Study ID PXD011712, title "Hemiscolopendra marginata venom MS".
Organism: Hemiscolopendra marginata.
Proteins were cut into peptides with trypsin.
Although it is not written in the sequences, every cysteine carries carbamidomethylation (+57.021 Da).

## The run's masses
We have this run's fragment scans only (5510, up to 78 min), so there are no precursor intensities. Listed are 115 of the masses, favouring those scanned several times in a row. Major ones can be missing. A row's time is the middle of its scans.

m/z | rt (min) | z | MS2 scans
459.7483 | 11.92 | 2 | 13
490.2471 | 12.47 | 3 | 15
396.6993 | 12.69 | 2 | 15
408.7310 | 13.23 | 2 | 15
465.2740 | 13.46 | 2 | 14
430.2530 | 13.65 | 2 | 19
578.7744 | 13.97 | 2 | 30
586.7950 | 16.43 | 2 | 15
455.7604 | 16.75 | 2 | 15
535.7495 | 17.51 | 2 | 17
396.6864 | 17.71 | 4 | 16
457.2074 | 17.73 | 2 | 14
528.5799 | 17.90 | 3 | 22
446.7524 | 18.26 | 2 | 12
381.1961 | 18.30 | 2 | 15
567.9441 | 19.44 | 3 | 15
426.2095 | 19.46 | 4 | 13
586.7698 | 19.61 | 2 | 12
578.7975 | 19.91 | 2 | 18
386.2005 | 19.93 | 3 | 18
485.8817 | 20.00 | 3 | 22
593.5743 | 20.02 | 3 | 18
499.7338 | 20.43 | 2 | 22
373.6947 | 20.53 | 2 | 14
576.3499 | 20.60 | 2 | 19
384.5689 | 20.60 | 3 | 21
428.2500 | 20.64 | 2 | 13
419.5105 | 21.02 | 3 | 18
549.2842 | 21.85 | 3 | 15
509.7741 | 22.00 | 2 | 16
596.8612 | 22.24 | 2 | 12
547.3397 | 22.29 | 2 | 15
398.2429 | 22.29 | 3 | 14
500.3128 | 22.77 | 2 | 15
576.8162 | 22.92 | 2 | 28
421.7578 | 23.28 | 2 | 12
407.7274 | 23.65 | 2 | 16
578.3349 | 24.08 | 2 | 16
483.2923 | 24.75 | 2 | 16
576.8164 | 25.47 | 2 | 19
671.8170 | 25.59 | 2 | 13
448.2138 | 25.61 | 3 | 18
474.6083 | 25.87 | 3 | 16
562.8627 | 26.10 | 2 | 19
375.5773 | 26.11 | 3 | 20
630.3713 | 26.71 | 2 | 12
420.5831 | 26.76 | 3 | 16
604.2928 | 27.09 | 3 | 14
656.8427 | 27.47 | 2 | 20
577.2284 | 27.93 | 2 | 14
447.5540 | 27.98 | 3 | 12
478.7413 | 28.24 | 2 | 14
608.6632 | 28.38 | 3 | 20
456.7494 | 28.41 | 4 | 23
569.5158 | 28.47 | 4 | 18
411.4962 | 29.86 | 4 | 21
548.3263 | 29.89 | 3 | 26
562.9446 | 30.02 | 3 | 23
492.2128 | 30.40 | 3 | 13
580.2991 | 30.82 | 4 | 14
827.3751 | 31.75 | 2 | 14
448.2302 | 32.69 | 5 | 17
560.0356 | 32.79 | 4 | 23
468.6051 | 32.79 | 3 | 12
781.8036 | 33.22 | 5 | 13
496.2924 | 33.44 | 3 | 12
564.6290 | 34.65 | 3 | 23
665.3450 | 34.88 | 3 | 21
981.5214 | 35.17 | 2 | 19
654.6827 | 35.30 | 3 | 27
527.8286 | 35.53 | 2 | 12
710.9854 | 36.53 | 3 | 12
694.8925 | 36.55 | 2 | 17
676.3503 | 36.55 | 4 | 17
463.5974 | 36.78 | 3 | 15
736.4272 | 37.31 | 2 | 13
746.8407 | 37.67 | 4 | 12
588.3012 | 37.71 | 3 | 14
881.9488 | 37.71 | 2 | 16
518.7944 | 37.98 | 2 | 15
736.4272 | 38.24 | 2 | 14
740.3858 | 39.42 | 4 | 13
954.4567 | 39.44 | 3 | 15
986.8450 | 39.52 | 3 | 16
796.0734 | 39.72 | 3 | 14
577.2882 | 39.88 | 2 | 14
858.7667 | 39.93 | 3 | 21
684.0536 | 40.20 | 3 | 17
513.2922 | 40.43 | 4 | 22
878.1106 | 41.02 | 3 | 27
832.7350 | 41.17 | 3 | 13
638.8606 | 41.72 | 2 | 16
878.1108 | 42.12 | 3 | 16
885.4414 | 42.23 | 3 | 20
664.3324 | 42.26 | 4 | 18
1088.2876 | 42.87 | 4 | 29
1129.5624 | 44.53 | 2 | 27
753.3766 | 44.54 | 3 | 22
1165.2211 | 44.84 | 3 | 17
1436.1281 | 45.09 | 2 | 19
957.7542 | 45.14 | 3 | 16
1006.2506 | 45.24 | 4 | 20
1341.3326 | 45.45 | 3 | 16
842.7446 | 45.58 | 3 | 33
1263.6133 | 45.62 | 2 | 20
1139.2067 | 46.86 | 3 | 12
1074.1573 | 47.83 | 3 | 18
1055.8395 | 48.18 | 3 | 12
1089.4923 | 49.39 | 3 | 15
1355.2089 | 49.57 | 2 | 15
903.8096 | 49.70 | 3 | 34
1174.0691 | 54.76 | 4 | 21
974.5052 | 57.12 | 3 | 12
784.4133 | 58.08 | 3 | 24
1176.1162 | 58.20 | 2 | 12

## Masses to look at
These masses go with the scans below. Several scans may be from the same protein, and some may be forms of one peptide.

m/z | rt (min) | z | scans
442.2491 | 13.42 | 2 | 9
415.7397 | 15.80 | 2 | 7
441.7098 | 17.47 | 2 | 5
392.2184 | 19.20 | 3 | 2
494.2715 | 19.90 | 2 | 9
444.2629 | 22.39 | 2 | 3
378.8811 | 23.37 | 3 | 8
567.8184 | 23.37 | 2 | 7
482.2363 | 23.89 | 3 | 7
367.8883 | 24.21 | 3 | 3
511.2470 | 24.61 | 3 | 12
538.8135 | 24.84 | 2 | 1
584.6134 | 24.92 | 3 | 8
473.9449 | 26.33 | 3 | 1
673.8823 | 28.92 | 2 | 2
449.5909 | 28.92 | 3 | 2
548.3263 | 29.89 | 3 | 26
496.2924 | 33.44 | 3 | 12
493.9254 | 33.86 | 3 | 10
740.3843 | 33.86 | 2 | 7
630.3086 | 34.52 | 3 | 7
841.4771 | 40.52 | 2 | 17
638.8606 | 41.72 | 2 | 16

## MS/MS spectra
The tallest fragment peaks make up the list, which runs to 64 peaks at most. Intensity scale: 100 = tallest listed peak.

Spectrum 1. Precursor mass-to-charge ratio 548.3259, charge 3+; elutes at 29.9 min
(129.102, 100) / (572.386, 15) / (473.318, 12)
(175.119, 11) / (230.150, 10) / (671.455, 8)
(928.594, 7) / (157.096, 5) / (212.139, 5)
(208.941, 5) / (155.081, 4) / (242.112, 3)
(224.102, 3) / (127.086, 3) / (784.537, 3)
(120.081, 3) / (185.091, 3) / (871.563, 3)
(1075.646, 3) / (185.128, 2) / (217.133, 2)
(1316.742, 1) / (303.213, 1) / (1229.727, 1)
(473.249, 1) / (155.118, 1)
Matched peaks: 175.12 = y(1) +R; 303.21 = y(2) +K; 473.32 = y(4) +GI; 572.39 = y(5) +V; 671.46 = y(6) +V; 784.54 = y(7) +L; 871.56 = y(8) +S; 928.59 = y(9) +G; 1075.65 = y(10) +F; 1229.73 = y(12) +GP; 230.15 = b(2) +TK; 212.14 = b(2)-H2O; 224.10 = internal-PSG-H2O; 242.11 = internal-PSG; 120.08 = immonium F
Assignment: TKPSGPFGSLVVGIKR (98%)

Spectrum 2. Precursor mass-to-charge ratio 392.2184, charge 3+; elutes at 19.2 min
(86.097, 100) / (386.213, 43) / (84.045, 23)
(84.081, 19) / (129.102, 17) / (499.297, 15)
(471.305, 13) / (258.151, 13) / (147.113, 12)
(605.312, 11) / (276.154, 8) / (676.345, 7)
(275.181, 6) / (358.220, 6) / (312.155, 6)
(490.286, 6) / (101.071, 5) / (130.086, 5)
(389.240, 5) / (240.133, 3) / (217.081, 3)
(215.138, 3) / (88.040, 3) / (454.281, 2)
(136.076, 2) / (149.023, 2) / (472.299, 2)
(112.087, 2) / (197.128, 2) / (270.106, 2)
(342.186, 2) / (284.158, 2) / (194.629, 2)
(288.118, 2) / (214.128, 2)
Matched peaks: 147.11 = y(1) +K; 276.15 = y(2) +E; 389.24 = y(3) +L; 490.29 = y(4) +T; 605.31 = y(5) +D; 676.35 = y(6) +A; 386.21 = b(3) +RTQ; 499.30 = b(4) +L; 129.10 = y(1)-H2O; 130.09 = y(1)-NH3; 358.22 = a(3); 471.31 = a(4); 197.13 = internal-TL-H2O; 215.14 = internal-TL; 217.08 = internal-DT; 270.11 = internal-ADT-H2O; 288.12 = internal-ADT; 84.05 = immonium E-H2O; 84.08 = immonium K-NH3; 86.10 = immonium L/I; 88.04 = immonium D; 101.07 = immonium Q; 112.09 = immonium R-NH3
Assignment: RTQLADTLEK (99%)

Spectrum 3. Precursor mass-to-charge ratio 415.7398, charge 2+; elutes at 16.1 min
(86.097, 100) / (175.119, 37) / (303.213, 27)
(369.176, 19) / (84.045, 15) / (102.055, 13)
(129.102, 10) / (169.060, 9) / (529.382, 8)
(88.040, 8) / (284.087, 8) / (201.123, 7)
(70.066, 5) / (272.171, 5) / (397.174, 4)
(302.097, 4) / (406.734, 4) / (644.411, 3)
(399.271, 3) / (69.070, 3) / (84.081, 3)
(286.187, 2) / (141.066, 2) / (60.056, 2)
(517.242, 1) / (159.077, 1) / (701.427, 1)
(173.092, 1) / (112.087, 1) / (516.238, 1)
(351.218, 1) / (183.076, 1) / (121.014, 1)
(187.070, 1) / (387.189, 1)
Matched peaks: 175.12 = y(1) +R; 303.21 = y(2) +K; 529.38 = y(4) +IL; 644.41 = y(5) +D; 701.43 = y(6) +G; 351.22 = y(6)++; 187.07 = b(2) +EG; 302.10 = b(3) +D; 286.19 = y(2)-NH3; 399.27 = y(3)-NH3; 169.06 = b(2)-H2O; 284.09 = b(3)-H2O; 397.17 = b(4)-H2O; 102.06 = a(1); 159.08 = a(2); 406.73 = p-H2O++; 84.05 = immonium E-H2O; 84.08 = immonium K-NH3; 86.10 = immonium L/I; 88.04 = immonium D; 112.09 = immonium R-NH3
Assignment: EGDILKR (99%)

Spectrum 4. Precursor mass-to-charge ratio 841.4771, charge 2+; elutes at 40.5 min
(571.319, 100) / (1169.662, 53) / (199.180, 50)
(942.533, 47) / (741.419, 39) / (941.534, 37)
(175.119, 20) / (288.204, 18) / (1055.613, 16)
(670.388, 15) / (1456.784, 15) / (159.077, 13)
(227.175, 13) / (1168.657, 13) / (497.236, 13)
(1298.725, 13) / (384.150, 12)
Matched peaks: 175.12 = y(1) +R; 288.20 = y(2) +L; 670.39 = y(6); 1168.66 = y(12); 227.18 = b(2) +IL; 571.32 = b(6); 741.42 = b(8) +GL; 941.53 = b(10) +SI; 199.18 = a(2); 159.08 = internal-SA
Assignment: ILSAEGGLSIAVPGELR (99%)

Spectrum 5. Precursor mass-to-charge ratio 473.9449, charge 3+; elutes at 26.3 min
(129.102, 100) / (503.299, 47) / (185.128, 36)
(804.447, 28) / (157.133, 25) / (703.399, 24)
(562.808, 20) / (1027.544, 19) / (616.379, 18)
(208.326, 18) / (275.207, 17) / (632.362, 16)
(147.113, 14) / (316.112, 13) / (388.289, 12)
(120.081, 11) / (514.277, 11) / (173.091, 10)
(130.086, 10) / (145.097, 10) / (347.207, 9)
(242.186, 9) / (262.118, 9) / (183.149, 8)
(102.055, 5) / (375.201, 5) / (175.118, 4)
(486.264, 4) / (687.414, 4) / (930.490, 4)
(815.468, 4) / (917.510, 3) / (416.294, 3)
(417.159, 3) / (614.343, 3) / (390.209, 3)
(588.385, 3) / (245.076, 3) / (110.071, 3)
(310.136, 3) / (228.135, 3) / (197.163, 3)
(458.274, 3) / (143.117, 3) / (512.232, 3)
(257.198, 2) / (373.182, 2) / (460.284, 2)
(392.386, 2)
Matched peaks: 147.11 = y(1) +K; 275.21 = y(2) +K; 388.29 = y(3) +L; 632.36 = y(5) +ED; 703.40 = y(6) +A; 804.45 = y(7) +T; 390.21 = b(4); 503.30 = b(5) +I; 616.38 = b(6) +L; 917.51 = b(9) +TAE; 129.10 = y(1)-H2O; 130.09 = y(1)-NH3; 257.20 = y(2)-H2O; 588.39 = a(6); 228.14 = internal-GGI; 262.12 = internal-FGG; 316.11 = internal-AED; 375.20 = internal-FGGI; 417.16 = internal-TAED; 102.06 = immonium E; 120.08 = immonium F
Assignment: KFGGILTAEDLKK (99%)

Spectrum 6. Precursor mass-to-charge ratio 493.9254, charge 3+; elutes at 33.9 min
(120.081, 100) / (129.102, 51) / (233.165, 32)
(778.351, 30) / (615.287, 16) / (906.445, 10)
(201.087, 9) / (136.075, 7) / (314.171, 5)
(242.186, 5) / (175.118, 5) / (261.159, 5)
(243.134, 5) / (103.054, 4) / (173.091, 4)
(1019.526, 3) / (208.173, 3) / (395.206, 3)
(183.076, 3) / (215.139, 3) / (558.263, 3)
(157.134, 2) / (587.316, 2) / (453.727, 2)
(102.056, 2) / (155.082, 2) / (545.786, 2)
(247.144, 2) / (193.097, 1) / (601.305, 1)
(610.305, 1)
Matched peaks: 175.12 = y(1) +R; 395.21 = y(3) +GY; 558.26 = y(4) +Y; 615.29 = y(5) +G; 778.35 = y(6) +Y; 906.45 = y(7) +K; 453.73 = y(7)++; 1019.53 = y(8) +L; 545.79 = y(9)++ +A; 610.31 = y(10)++ +E; 261.16 = b(2) +FL; 601.31 = y(10)-H2O++; 233.17 = a(2); 173.09 = internal-EA-CO; 183.08 = internal-EA-H2O; 201.09 = internal-EA; 215.14 = internal-LE-CO; 242.19 = internal-LK; 243.13 = internal-LE; 314.17 = internal-LEA; 102.06 = immonium E; 120.08 = immonium F; 136.08 = immonium Y
Assignment: FLEALKYGYGYR (99%)

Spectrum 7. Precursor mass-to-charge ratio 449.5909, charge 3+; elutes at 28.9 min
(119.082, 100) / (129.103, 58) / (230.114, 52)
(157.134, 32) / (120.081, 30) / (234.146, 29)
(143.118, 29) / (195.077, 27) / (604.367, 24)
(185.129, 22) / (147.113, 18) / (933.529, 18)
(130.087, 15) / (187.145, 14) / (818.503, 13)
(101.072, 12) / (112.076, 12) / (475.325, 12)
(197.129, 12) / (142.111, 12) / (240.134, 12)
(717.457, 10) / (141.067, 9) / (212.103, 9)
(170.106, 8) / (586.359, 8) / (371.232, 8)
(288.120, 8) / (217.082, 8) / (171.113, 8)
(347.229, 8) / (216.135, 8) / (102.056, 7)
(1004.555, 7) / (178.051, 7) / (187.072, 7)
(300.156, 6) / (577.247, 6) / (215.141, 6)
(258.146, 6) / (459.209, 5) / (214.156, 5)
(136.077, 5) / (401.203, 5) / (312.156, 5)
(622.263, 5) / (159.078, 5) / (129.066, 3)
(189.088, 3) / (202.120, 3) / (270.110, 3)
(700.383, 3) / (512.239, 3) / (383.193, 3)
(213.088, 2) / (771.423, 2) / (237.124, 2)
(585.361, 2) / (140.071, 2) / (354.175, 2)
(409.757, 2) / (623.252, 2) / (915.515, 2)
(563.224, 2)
Matched peaks: 147.11 = y(1) +K; 234.15 = y(2) +S; 347.23 = y(3) +I; 475.33 = y(4) +K; 604.37 = y(5) +E; 717.46 = y(6) +L; 818.50 = y(7) +T; 409.76 = y(7)++; 933.53 = y(8) +D; 1004.56 = y(9) +A; 230.11 = b(2) +TQ; 129.10 = y(1)-H2O; 130.09 = y(1)-NH3; 216.14 = y(2)-H2O; 586.36 = y(5)-H2O; 915.52 = y(8)-H2O; 212.10 = b(2)-H2O; 213.09 = b(2)-NH3; 512.24 = b(5)-NH3; 202.12 = a(2); 270.11 = internal-ADT-H2O; 288.12 = internal-ADT; 300.16 = internal-LAD; 371.23 = internal-LEK; 401.20 = internal-LADT; 459.21 = internal-DTLE; 101.07 = immonium Q; 102.06 = immonium E
Assignment: TQLADTLEKISK (99%)

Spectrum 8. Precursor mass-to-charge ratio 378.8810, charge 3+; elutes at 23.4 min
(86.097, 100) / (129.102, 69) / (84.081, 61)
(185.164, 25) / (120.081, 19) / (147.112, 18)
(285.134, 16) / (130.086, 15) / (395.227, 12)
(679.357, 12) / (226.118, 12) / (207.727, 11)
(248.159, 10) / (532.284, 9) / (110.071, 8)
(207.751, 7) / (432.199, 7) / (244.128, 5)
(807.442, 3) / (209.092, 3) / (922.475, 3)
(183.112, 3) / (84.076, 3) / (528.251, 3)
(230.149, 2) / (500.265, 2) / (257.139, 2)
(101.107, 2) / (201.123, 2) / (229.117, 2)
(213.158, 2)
Matched peaks: 147.11 = y(1) +K; 248.16 = y(2) +T; 395.23 = y(3) +F; 532.28 = y(4) +H; 679.36 = y(5) +F; 807.44 = y(6) +K; 922.48 = y(7) +D; 213.16 = b(2) +VL; 129.10 = y(1)-H2O; 130.09 = y(1)-NH3; 230.15 = y(2)-H2O; 185.16 = a(2); 201.12 = internal-LD-CO; 229.12 = internal-LD; 244.13 = internal-DK; 257.14 = internal-FH-CO; 285.13 = internal-FH; 432.20 = internal-FHF; 528.25 = internal-DKFH; 84.08 = immonium K-NH3; 86.10 = immonium L/I; 101.11 = immonium K; 110.07 = immonium H; 120.08 = immonium F
Assignment: VLDKFHFTK (99%)

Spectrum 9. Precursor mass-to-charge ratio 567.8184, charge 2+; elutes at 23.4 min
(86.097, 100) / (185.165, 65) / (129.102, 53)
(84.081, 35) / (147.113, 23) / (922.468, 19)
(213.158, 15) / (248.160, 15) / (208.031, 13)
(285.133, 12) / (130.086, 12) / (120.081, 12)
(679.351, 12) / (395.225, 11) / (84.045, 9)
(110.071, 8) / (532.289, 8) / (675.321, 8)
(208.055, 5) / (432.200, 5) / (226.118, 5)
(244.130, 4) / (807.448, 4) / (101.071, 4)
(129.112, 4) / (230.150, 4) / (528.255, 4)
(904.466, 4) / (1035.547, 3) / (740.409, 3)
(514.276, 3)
Same neutral mass as scan 8, at another charge and at about the same time. The peaks in common include scan 8's b(2), y(1), y(2), y(3), y(4), y(5), y(6) and y(7).
Matched peaks: 147.11 = y(1) +K; 248.16 = y(2) +T; 395.23 = y(3) +F; 532.29 = y(4) +H; 679.35 = y(5) +F; 807.45 = y(6) +K; 922.47 = y(7) +D; 1035.55 = y(8) +L; 213.16 = b(2) +VL; 740.41 = b(6); 129.10 = y(1)-H2O; 130.09 = y(1)-NH3; 230.15 = y(2)-H2O; 514.28 = y(4)-H2O; 904.47 = y(7)-H2O; 185.17 = a(2); 244.13 = internal-DK; 285.13 = internal-FH; 432.20 = internal-FHF; 528.26 = internal-DKFH; 84.08 = immonium K-NH3; 86.10 = immonium L/I; 110.07 = immonium H; 120.08 = immonium F
Assignment: VLDKFHFTK (99%)

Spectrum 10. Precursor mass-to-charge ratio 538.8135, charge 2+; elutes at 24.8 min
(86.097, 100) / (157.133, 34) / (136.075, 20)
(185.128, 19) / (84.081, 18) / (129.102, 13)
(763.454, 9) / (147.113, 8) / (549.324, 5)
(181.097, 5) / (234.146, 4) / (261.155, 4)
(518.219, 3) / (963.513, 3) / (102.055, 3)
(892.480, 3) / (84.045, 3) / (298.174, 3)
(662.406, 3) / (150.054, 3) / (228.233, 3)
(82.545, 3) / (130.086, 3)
Matched peaks: 147.11 = y(1) +K; 234.15 = y(2) +S; 549.32 = y(5) +TTI; 662.41 = y(6) +L; 763.45 = y(7) +T; 185.13 = b(2) +LA; 129.10 = y(1)-H2O; 130.09 = y(1)-NH3; 157.13 = a(2); 84.05 = immonium E-H2O; 84.08 = immonium K-NH3; 86.10 = immonium L/I; 102.06 = immonium E
Assignment: LAETLTTISK (99%)

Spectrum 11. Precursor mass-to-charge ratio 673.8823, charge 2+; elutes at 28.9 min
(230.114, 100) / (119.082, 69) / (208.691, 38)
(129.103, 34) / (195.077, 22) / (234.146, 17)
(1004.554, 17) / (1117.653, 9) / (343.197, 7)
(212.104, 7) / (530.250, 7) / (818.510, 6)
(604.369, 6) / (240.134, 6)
The same neutral mass as scan 7, in a different charge state and at about the same time. Shared peaks include that scan's b(2), y(2), y(5), y(7) and y(9).
Matched peaks: 234.15 = y(2) +SK; 604.37 = y(5) +EKI; 818.51 = y(7) +TL; 1004.55 = y(9) +AD; 1117.65 = y(10) +L; 230.11 = b(2) +TQ; 343.20 = b(3) +L; 129.10 = y(1)-H2O; 212.10 = b(2)-H2O
Assignment: TQLADTLEKISK (90%)

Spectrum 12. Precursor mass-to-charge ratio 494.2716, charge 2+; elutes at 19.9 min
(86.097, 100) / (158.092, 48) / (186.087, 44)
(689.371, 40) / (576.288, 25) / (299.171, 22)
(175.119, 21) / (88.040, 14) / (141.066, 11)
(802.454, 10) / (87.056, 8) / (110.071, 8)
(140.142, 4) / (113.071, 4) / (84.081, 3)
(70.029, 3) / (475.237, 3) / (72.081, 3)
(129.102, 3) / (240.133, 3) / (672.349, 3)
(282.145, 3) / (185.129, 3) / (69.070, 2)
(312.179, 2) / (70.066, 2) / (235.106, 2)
Matched peaks: 175.12 = y(1) +R; 312.18 = y(2) +H; 475.24 = y(3) +Y; 576.29 = y(4) +T; 689.37 = y(5) +L; 802.45 = y(6) +I; 186.09 = b(2) +NA; 299.17 = b(3) +I; 672.35 = y(5)-NH3; 282.15 = b(3)-NH3; 87.06 = a(1); 158.09 = a(2); 185.13 = internal-AI; 86.10 = immonium L/I; 110.07 = immonium H
Assignment: NAILTYHR (99%)

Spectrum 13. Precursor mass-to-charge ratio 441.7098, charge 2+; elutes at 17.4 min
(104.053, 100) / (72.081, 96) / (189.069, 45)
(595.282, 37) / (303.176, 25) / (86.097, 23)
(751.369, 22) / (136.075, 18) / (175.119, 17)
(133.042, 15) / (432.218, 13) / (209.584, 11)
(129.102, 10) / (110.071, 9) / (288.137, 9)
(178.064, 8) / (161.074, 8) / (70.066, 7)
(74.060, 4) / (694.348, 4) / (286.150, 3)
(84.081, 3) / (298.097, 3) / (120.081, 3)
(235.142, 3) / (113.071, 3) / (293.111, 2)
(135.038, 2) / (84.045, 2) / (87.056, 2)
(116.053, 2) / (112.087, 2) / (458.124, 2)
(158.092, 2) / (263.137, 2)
Matched peaks: 175.12 = y(1) +R; 303.18 = y(2) +Q; 432.22 = y(3) +E; 595.28 = y(4) +Y; 694.35 = y(5) +V; 751.37 = y(6) +G; 189.07 = b(2) +MG; 288.14 = b(3) +V; 158.09 = y(1)-NH3; 286.15 = y(2)-NH3; 161.07 = a(2); 235.14 = internal-VY-CO; 263.14 = internal-VY; 293.11 = internal-YE; 72.08 = immonium V; 84.05 = immonium E-H2O; 104.05 = immonium M; 112.09 = immonium R-NH3; 136.08 = immonium Y
Assignment: MGVYEQR (99%)

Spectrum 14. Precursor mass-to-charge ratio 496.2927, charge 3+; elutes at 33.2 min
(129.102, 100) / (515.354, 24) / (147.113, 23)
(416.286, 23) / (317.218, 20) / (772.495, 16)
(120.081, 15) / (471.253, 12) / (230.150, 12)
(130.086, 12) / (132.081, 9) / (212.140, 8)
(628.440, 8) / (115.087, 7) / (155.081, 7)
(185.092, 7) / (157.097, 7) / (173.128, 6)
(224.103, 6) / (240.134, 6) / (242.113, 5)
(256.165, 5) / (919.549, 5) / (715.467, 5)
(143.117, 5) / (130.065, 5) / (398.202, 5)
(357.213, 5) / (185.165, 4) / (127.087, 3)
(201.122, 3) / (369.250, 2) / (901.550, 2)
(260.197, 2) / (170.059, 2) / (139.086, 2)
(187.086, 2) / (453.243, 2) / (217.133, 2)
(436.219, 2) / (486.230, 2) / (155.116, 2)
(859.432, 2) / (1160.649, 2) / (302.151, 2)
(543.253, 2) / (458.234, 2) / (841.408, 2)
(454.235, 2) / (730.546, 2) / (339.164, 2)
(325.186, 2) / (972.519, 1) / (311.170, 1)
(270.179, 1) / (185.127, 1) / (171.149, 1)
Compared with scan 1, this peptide measures about 156.10 Da lighter. The peaks in common include that scan's b(2). Shifted by that mass: that scan's y(2) to 147.11 (y(1) here), y(4) to 317.22 (y(3) here), y(5) to 416.29 (y(4) here), y(6) to 515.35 (y(5) here), y(7) to 628.44 (y(6) here).
Matched peaks: 147.11 = y(1) +K; 260.20 = y(2) +I; 317.22 = y(3) +G; 416.29 = y(4) +V; 515.35 = y(5) +V; 628.44 = y(6) +L; 715.47 = y(7) +S; 772.50 = y(8) +G; 919.55 = y(9) +F; 230.15 = b(2) +TK; 471.25 = b(5) +PSG; 859.43 = b(9); 972.52 = b(10) +L; 129.10 = y(1)-H2O; 130.09 = y(1)-NH3; 901.55 = y(9)-H2O; 212.14 = b(2)-H2O; 453.24 = b(5)-H2O; 454.24 = b(5)-NH3; 841.41 = b(9)-H2O; 127.09 = internal-GP-CO; 155.08 = internal-GP; 157.10 = internal-VG; 173.13 = internal-SL-CO; 185.09 = internal-PS; 201.12 = internal-SL; 224.10 = internal-PSG-H2O; 242.11 = internal-PSG; 256.17 = internal-VVG; 270.18 = internal-VGI; 302.15 = internal-GPF; 339.16 = internal-PSGP; 357.21 = internal-GSLV; 369.25 = internal-LVVG; 543.25 = internal-PSGPFG; 120.08 = immonium F
Assignment: TKPSGPFGSLVVGIK (99%)

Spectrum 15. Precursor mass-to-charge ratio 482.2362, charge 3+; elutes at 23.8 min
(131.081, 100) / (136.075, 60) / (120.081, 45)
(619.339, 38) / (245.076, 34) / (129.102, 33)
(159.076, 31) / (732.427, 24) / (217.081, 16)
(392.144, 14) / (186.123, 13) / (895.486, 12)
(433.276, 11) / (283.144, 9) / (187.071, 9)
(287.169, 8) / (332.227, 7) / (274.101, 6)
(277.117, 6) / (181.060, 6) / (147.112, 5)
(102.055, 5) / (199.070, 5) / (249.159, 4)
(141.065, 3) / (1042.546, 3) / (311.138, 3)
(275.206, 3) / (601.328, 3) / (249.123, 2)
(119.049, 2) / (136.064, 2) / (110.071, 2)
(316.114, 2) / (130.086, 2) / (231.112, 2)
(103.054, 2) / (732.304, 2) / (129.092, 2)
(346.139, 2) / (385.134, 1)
Matched peaks: 147.11 = y(1) +K; 275.21 = y(2) +K; 332.23 = y(3) +G; 433.28 = y(4) +T; 619.34 = y(6) +GE; 732.43 = y(7) +L; 895.49 = y(8) +Y; 1042.55 = y(9) +F; 159.08 = b(2) +SA; 274.10 = b(3) +D; 129.10 = y(1)-H2O; 130.09 = y(1)-NH3; 601.33 = y(6)-H2O; 141.07 = b(2)-H2O; 385.13 = b(4)-H2O; 131.08 = a(2); 186.12 = internal-GK; 187.07 = internal-AD; 217.08 = internal-DE-CO; 245.08 = internal-DE; 249.12 = internal-EF-CO; 277.12 = internal-EF; 283.14 = internal-FY-CO; 287.17 = internal-TGK; 311.14 = internal-FY; 316.11 = internal-ADE; 392.14 = internal-DEF; 102.06 = immonium E; 120.08 = immonium F; 136.08 = immonium Y
Assignment: SADEFYLGETGKK (99%)

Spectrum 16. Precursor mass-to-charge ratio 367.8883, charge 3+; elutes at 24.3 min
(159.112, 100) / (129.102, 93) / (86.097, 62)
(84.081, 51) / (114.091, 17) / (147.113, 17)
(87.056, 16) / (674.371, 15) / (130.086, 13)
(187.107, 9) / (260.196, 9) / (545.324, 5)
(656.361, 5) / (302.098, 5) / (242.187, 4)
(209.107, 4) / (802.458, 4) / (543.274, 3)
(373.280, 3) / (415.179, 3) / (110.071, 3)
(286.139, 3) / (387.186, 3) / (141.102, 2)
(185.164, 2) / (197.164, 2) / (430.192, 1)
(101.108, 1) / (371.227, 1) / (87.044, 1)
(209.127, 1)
Matched peaks: 147.11 = y(1) +K; 260.20 = y(2) +L; 373.28 = y(3) +I; 545.32 = y(5) +GD; 674.37 = y(6) +E; 802.46 = y(7) +K; 187.11 = b(2) +SV; 129.10 = y(1)-H2O; 130.09 = y(1)-NH3; 242.19 = y(2)-H2O; 656.36 = y(6)-H2O; 159.11 = a(2); 286.14 = internal-GDI; 302.10 = internal-EGD; 371.23 = internal-LKE; 415.18 = internal-EGDI; 430.19 = internal-KEGD; 84.08 = immonium K-NH3; 86.10 = immonium L/I; 101.11 = immonium K
Assignment: SVLKEGDILK (99%)

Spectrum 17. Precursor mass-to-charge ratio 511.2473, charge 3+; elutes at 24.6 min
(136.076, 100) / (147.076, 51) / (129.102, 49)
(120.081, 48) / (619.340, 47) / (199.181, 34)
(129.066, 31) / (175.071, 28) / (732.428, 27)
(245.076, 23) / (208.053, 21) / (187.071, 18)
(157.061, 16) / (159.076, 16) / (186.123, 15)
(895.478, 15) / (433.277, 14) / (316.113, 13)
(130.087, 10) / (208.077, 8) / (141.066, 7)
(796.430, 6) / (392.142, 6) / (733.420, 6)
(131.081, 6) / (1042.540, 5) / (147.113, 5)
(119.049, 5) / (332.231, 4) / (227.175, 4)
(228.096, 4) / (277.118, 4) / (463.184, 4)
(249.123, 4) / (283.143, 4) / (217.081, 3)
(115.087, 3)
Compared with scan 15, this peptide measures about 87.03 Da heavier. The peaks in common include that scan's y(1), y(3), y(4), y(6), y(7), y(8) and y(9).
Matched peaks: 147.11 = y(1) +K; 332.23 = y(3) +GK; 433.28 = y(4) +T; 619.34 = y(6) +GE; 732.43 = y(7) +L; 895.48 = y(8) +Y; 1042.54 = y(9) +F; 175.07 = b(2) +SS; 129.10 = y(1)-H2O; 130.09 = y(1)-NH3; 157.06 = b(2)-H2O; 228.10 = b(3)-H2O; 147.08 = a(2); 131.08 = internal-SA-CO; 141.07 = internal-SA-H2O; 159.08 = internal-SA; 186.12 = internal-GK; 187.07 = internal-AD; 217.08 = internal-DE-CO; 245.08 = internal-DE; 249.12 = internal-EF-CO; 277.12 = internal-EF; 316.11 = internal-ADE; 392.14 = internal-DEF; 463.18 = internal-ADEF; 120.08 = immonium F; 136.08 = immonium Y
Assignment: SSADEFYLGETGKK (99%)

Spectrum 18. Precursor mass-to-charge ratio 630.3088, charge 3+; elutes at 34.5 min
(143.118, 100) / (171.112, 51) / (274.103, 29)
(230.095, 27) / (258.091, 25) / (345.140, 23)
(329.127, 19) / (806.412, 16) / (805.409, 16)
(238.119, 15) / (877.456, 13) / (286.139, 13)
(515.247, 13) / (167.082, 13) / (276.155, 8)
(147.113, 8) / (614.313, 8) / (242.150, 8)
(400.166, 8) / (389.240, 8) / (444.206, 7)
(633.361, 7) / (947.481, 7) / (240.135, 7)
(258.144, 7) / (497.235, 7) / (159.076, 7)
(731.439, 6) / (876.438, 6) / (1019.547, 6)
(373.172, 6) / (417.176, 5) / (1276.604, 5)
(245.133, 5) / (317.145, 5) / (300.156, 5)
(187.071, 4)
Matched peaks: 147.11 = y(1) +K; 276.16 = y(2) +E; 389.24 = y(3) +L; 633.36 = y(5) +IM; 805.41 = y(7) +GD; 876.44 = y(8) +A; 947.48 = y(9) +A; 171.11 = b(2) +AV; 242.15 = b(3) +A; 444.21 = b(5) +SD; 515.25 = b(6) +A; 614.31 = b(7) +V; 258.14 = y(2)-H2O; 497.24 = b(6)-H2O; 143.12 = a(2); 159.08 = internal-AS; 187.07 = internal-DA; 230.10 = internal-PC-CO; 245.13 = internal-IM; 258.09 = internal-PC; 274.10 = internal-ASD; 286.14 = internal-DAV; 329.13 = internal-PCA; 345.14 = internal-ASDA; 373.17 = internal-VASD; 400.17 = internal-PCAA; 417.18 = internal-GDIM; 806.41 = y(7) iso1
Assignment: AVASDAVPCAAAGDIMLEK (99%)

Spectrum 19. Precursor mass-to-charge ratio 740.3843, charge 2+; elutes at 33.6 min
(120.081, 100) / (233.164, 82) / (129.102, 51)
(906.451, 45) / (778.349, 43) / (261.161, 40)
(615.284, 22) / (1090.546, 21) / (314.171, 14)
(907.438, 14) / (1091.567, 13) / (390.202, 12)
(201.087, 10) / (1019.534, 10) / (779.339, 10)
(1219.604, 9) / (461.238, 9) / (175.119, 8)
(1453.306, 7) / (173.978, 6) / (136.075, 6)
The same neutral mass as scan 6, at another charge and at about the same time. Recurring here: scan 6's b(2), y(1), y(5), y(6), y(7) and y(8).
Matched peaks: 175.12 = y(1) +R; 615.28 = y(5); 778.35 = y(6) +Y; 906.45 = y(7) +K; 1019.53 = y(8) +L; 1219.60 = y(10) +EA; 261.16 = b(2) +FL; 390.20 = b(3) +E; 461.24 = b(4) +A; 233.16 = a(2); 201.09 = internal-EA; 314.17 = internal-LEA; 120.08 = immonium F; 136.08 = immonium Y
Assignment: FLEALKYGYGYR (99%)

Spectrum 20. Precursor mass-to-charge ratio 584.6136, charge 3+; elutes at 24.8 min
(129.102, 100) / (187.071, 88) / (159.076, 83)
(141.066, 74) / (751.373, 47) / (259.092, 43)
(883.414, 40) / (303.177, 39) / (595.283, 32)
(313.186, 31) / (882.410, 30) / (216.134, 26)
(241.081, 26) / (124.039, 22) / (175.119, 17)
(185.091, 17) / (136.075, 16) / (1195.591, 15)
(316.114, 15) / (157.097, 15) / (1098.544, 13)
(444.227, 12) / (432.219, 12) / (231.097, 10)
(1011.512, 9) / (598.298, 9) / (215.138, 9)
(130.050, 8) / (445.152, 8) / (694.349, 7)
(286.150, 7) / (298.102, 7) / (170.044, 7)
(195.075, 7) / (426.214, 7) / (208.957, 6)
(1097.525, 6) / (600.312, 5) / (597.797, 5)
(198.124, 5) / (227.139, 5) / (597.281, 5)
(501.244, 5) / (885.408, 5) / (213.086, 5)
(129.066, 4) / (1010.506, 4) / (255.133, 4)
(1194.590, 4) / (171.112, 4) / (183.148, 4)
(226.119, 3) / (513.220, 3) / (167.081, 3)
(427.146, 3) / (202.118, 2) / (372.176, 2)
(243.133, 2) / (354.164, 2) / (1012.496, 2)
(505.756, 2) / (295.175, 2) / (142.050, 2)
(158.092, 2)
Relative to scan 13, the neutral mass is about 869.41 Da heavier. The peaks in common include that scan's y(1), y(2), y(3), y(4), y(5) and y(6).
Matched peaks: 175.12 = y(1) +R; 303.18 = y(2) +Q; 432.22 = y(3) +E; 595.28 = y(4) +Y; 694.35 = y(5) +V; 751.37 = y(6) +G; 882.41 = y(7) +M; 1010.51 = y(8) +K; 505.76 = y(8)++; 1097.53 = y(9) +S; 1194.59 = y(10) +P; 597.80 = y(10)++; 187.07 = b(2) +GE; 316.11 = b(3) +E; 445.15 = b(4) +E; 158.09 = y(1)-NH3; 286.15 = y(2)-NH3; 298.10 = b(3)-H2O; 427.15 = b(4)-H2O; 159.08 = a(2); 129.10 = internal-GV-CO; 157.10 = internal-GV; 167.08 = internal-PS-H2O; 185.09 = internal-PS; 198.12 = internal-SK-H2O; 215.14 = internal-EL-CO; 216.13 = internal-SK; 231.10 = internal-EE-CO; 241.08 = internal-EE-H2O; 243.13 = internal-EL; 259.09 = internal-EE; 295.18 = internal-PSK-H2O; 313.19 = internal-PSK; 354.16 = internal-EEL-H2O; 372.18 = internal-EEL; 444.23 = internal-PSKM; 600.31 = internal-PSKMGV; 136.08 = immonium Y
Assignment: GEEELPSKMGVYEQR (99%)

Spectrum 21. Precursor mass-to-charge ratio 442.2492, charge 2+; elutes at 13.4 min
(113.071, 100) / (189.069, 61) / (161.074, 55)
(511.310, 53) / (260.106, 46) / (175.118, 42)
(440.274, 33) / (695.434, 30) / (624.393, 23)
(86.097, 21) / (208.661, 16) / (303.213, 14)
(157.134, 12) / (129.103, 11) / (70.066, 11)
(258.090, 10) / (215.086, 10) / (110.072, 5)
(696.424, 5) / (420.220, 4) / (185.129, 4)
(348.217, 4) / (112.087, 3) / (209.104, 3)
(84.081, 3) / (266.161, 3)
Matched peaks: 175.12 = y(1) +R; 303.21 = y(2) +K; 440.27 = y(3) +H; 511.31 = y(4) +A; 624.39 = y(5) +L; 695.43 = y(6) +A; 348.22 = y(6)++; 189.07 = b(2) +GM; 260.11 = b(3) +A; 161.07 = a(2); 157.13 = internal-AL-CO; 185.13 = internal-AL; 209.10 = internal-AH; 266.16 = internal-HK; 84.08 = immonium K-NH3; 86.10 = immonium L/I; 110.07 = immonium H; 112.09 = immonium R-NH3
Assignment: GMALAHKR (99%)

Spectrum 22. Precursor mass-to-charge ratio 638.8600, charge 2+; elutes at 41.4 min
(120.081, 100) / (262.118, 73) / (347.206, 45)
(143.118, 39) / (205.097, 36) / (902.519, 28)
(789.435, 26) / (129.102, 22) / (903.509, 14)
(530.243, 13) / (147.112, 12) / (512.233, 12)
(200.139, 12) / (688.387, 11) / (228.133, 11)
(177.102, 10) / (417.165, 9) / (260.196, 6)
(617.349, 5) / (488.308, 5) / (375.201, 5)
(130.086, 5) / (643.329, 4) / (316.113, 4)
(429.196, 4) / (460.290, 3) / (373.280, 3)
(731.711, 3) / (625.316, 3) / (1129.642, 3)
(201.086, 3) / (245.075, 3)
Matched peaks: 147.11 = y(1) +K; 260.20 = y(2) +I; 373.28 = y(3) +L; 488.31 = y(4) +D; 617.35 = y(5) +E; 688.39 = y(6) +A; 789.44 = y(7) +T; 902.52 = y(8) +L; 1129.64 = y(11) +GGI; 205.10 = b(2) +FG; 262.12 = b(3) +G; 375.20 = b(4) +I; 129.10 = y(1)-H2O; 130.09 = y(1)-NH3; 177.10 = a(2); 347.21 = a(4); 201.09 = internal-AE; 228.13 = internal-GGI; 245.08 = internal-ED; 316.11 = internal-AED; 429.20 = internal-AEDL; 120.08 = immonium F
Assignment: FGGILTAEDLIK (99%)

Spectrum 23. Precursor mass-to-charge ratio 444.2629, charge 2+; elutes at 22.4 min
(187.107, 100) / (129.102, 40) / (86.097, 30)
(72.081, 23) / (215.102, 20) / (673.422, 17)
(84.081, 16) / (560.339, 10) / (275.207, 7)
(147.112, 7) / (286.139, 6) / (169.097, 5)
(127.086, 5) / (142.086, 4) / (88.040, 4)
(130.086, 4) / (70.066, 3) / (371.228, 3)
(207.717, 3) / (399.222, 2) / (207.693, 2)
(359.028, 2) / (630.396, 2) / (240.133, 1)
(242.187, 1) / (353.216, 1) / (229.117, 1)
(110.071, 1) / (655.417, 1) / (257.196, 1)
Matched peaks: 147.11 = y(1) +K; 275.21 = y(2) +K; 560.34 = y(5) +DGL; 673.42 = y(6) +L; 215.10 = b(2) +DV; 129.10 = y(1)-H2O; 130.09 = y(1)-NH3; 257.20 = y(2)-H2O; 655.42 = y(6)-H2O; 88.04 = a(1); 187.11 = a(2); 229.12 = internal-LD; 242.19 = internal-LK; 286.14 = internal-LDG; 399.22 = internal-LDGL; 72.08 = immonium V; 84.08 = immonium K-NH3; 86.10 = immonium L/I
Assignment: DVLDGLKK (95%)

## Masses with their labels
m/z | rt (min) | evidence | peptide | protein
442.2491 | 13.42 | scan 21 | GMALAHKR | Scol-GGT (A0A646QER6)
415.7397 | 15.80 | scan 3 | EGDILKR | Scol-GGT (A0A646QER6)
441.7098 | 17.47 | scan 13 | MGVYEQR | Scol-GGT (A0A646QER6)
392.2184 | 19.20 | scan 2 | RTQLADTLEK | Scol-GGT (A0A646QER6)
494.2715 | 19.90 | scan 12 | NAILTYHR | Scol-GGT (A0A646QER6)
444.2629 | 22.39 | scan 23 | DVLDGLKK | a variant or close relative of Scol-GGT (A0A646QER6)
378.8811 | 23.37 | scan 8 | VLDKFHFTK | Scol-GGT (A0A646QER6)
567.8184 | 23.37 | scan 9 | VLDKFHFTK | Scol-GGT (A0A646QER6)
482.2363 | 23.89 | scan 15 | SADEFYLGETGKK | Scol-GGT (A0A646QER6)
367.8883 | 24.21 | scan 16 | SVLKEGDILK | Scol-GGT (A0A646QER6)
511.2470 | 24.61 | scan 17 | SSADEFYLGETGKK | Scol-GGT (A0A646QER6)
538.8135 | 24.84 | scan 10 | LAETLTTISK | a variant or close relative of Scol-GGT (A0A646QER6)
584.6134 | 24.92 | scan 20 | GEEELPSKMGVYEQR | Scol-GGT (A0A646QER6)
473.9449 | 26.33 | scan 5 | KFGGILTAEDLKK | Scol-GGT (A0A646QER6)
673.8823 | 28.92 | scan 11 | TQLADTLEKISK | Scol-GGT (A0A646QER6)
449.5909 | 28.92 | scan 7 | TQLADTLEKISK | Scol-GGT (A0A646QER6)
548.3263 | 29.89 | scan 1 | TKPSGPFGSLVVGIKR | a variant or close relative of Scol-GGT (A0A646QER6)
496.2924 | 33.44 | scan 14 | TKPSGPFGSLVVGIK | a variant or close relative of Scol-GGT (A0A646QER6)
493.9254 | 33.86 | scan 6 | FLEALKYGYGYR | Scol-GGT (A0A646QER6)
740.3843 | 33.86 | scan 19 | FLEALKYGYGYR | Scol-GGT (A0A646QER6)
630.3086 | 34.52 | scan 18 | AVASDAVPCAAAGDIMLEK | Scol-GGT (A0A646QER6)
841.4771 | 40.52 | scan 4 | ILSAEGGLSIAVPGELR | Scol-GGT (A0A646QER6)
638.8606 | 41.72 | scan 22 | FGGILTAEDLIK | a variant or close relative of Scol-GGT (A0A646QER6)

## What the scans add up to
- Scans 1, 2, 3, 4, 5, 6, 7, 8, 9, 10, 11, 12, 13, 14, 15, 16, 17, 18, 19, 20, 21, 22 and 23: 20 peptides of Scol-GGT (A0A646QER6, Hemiscolopendra marginata) or of its close relatives.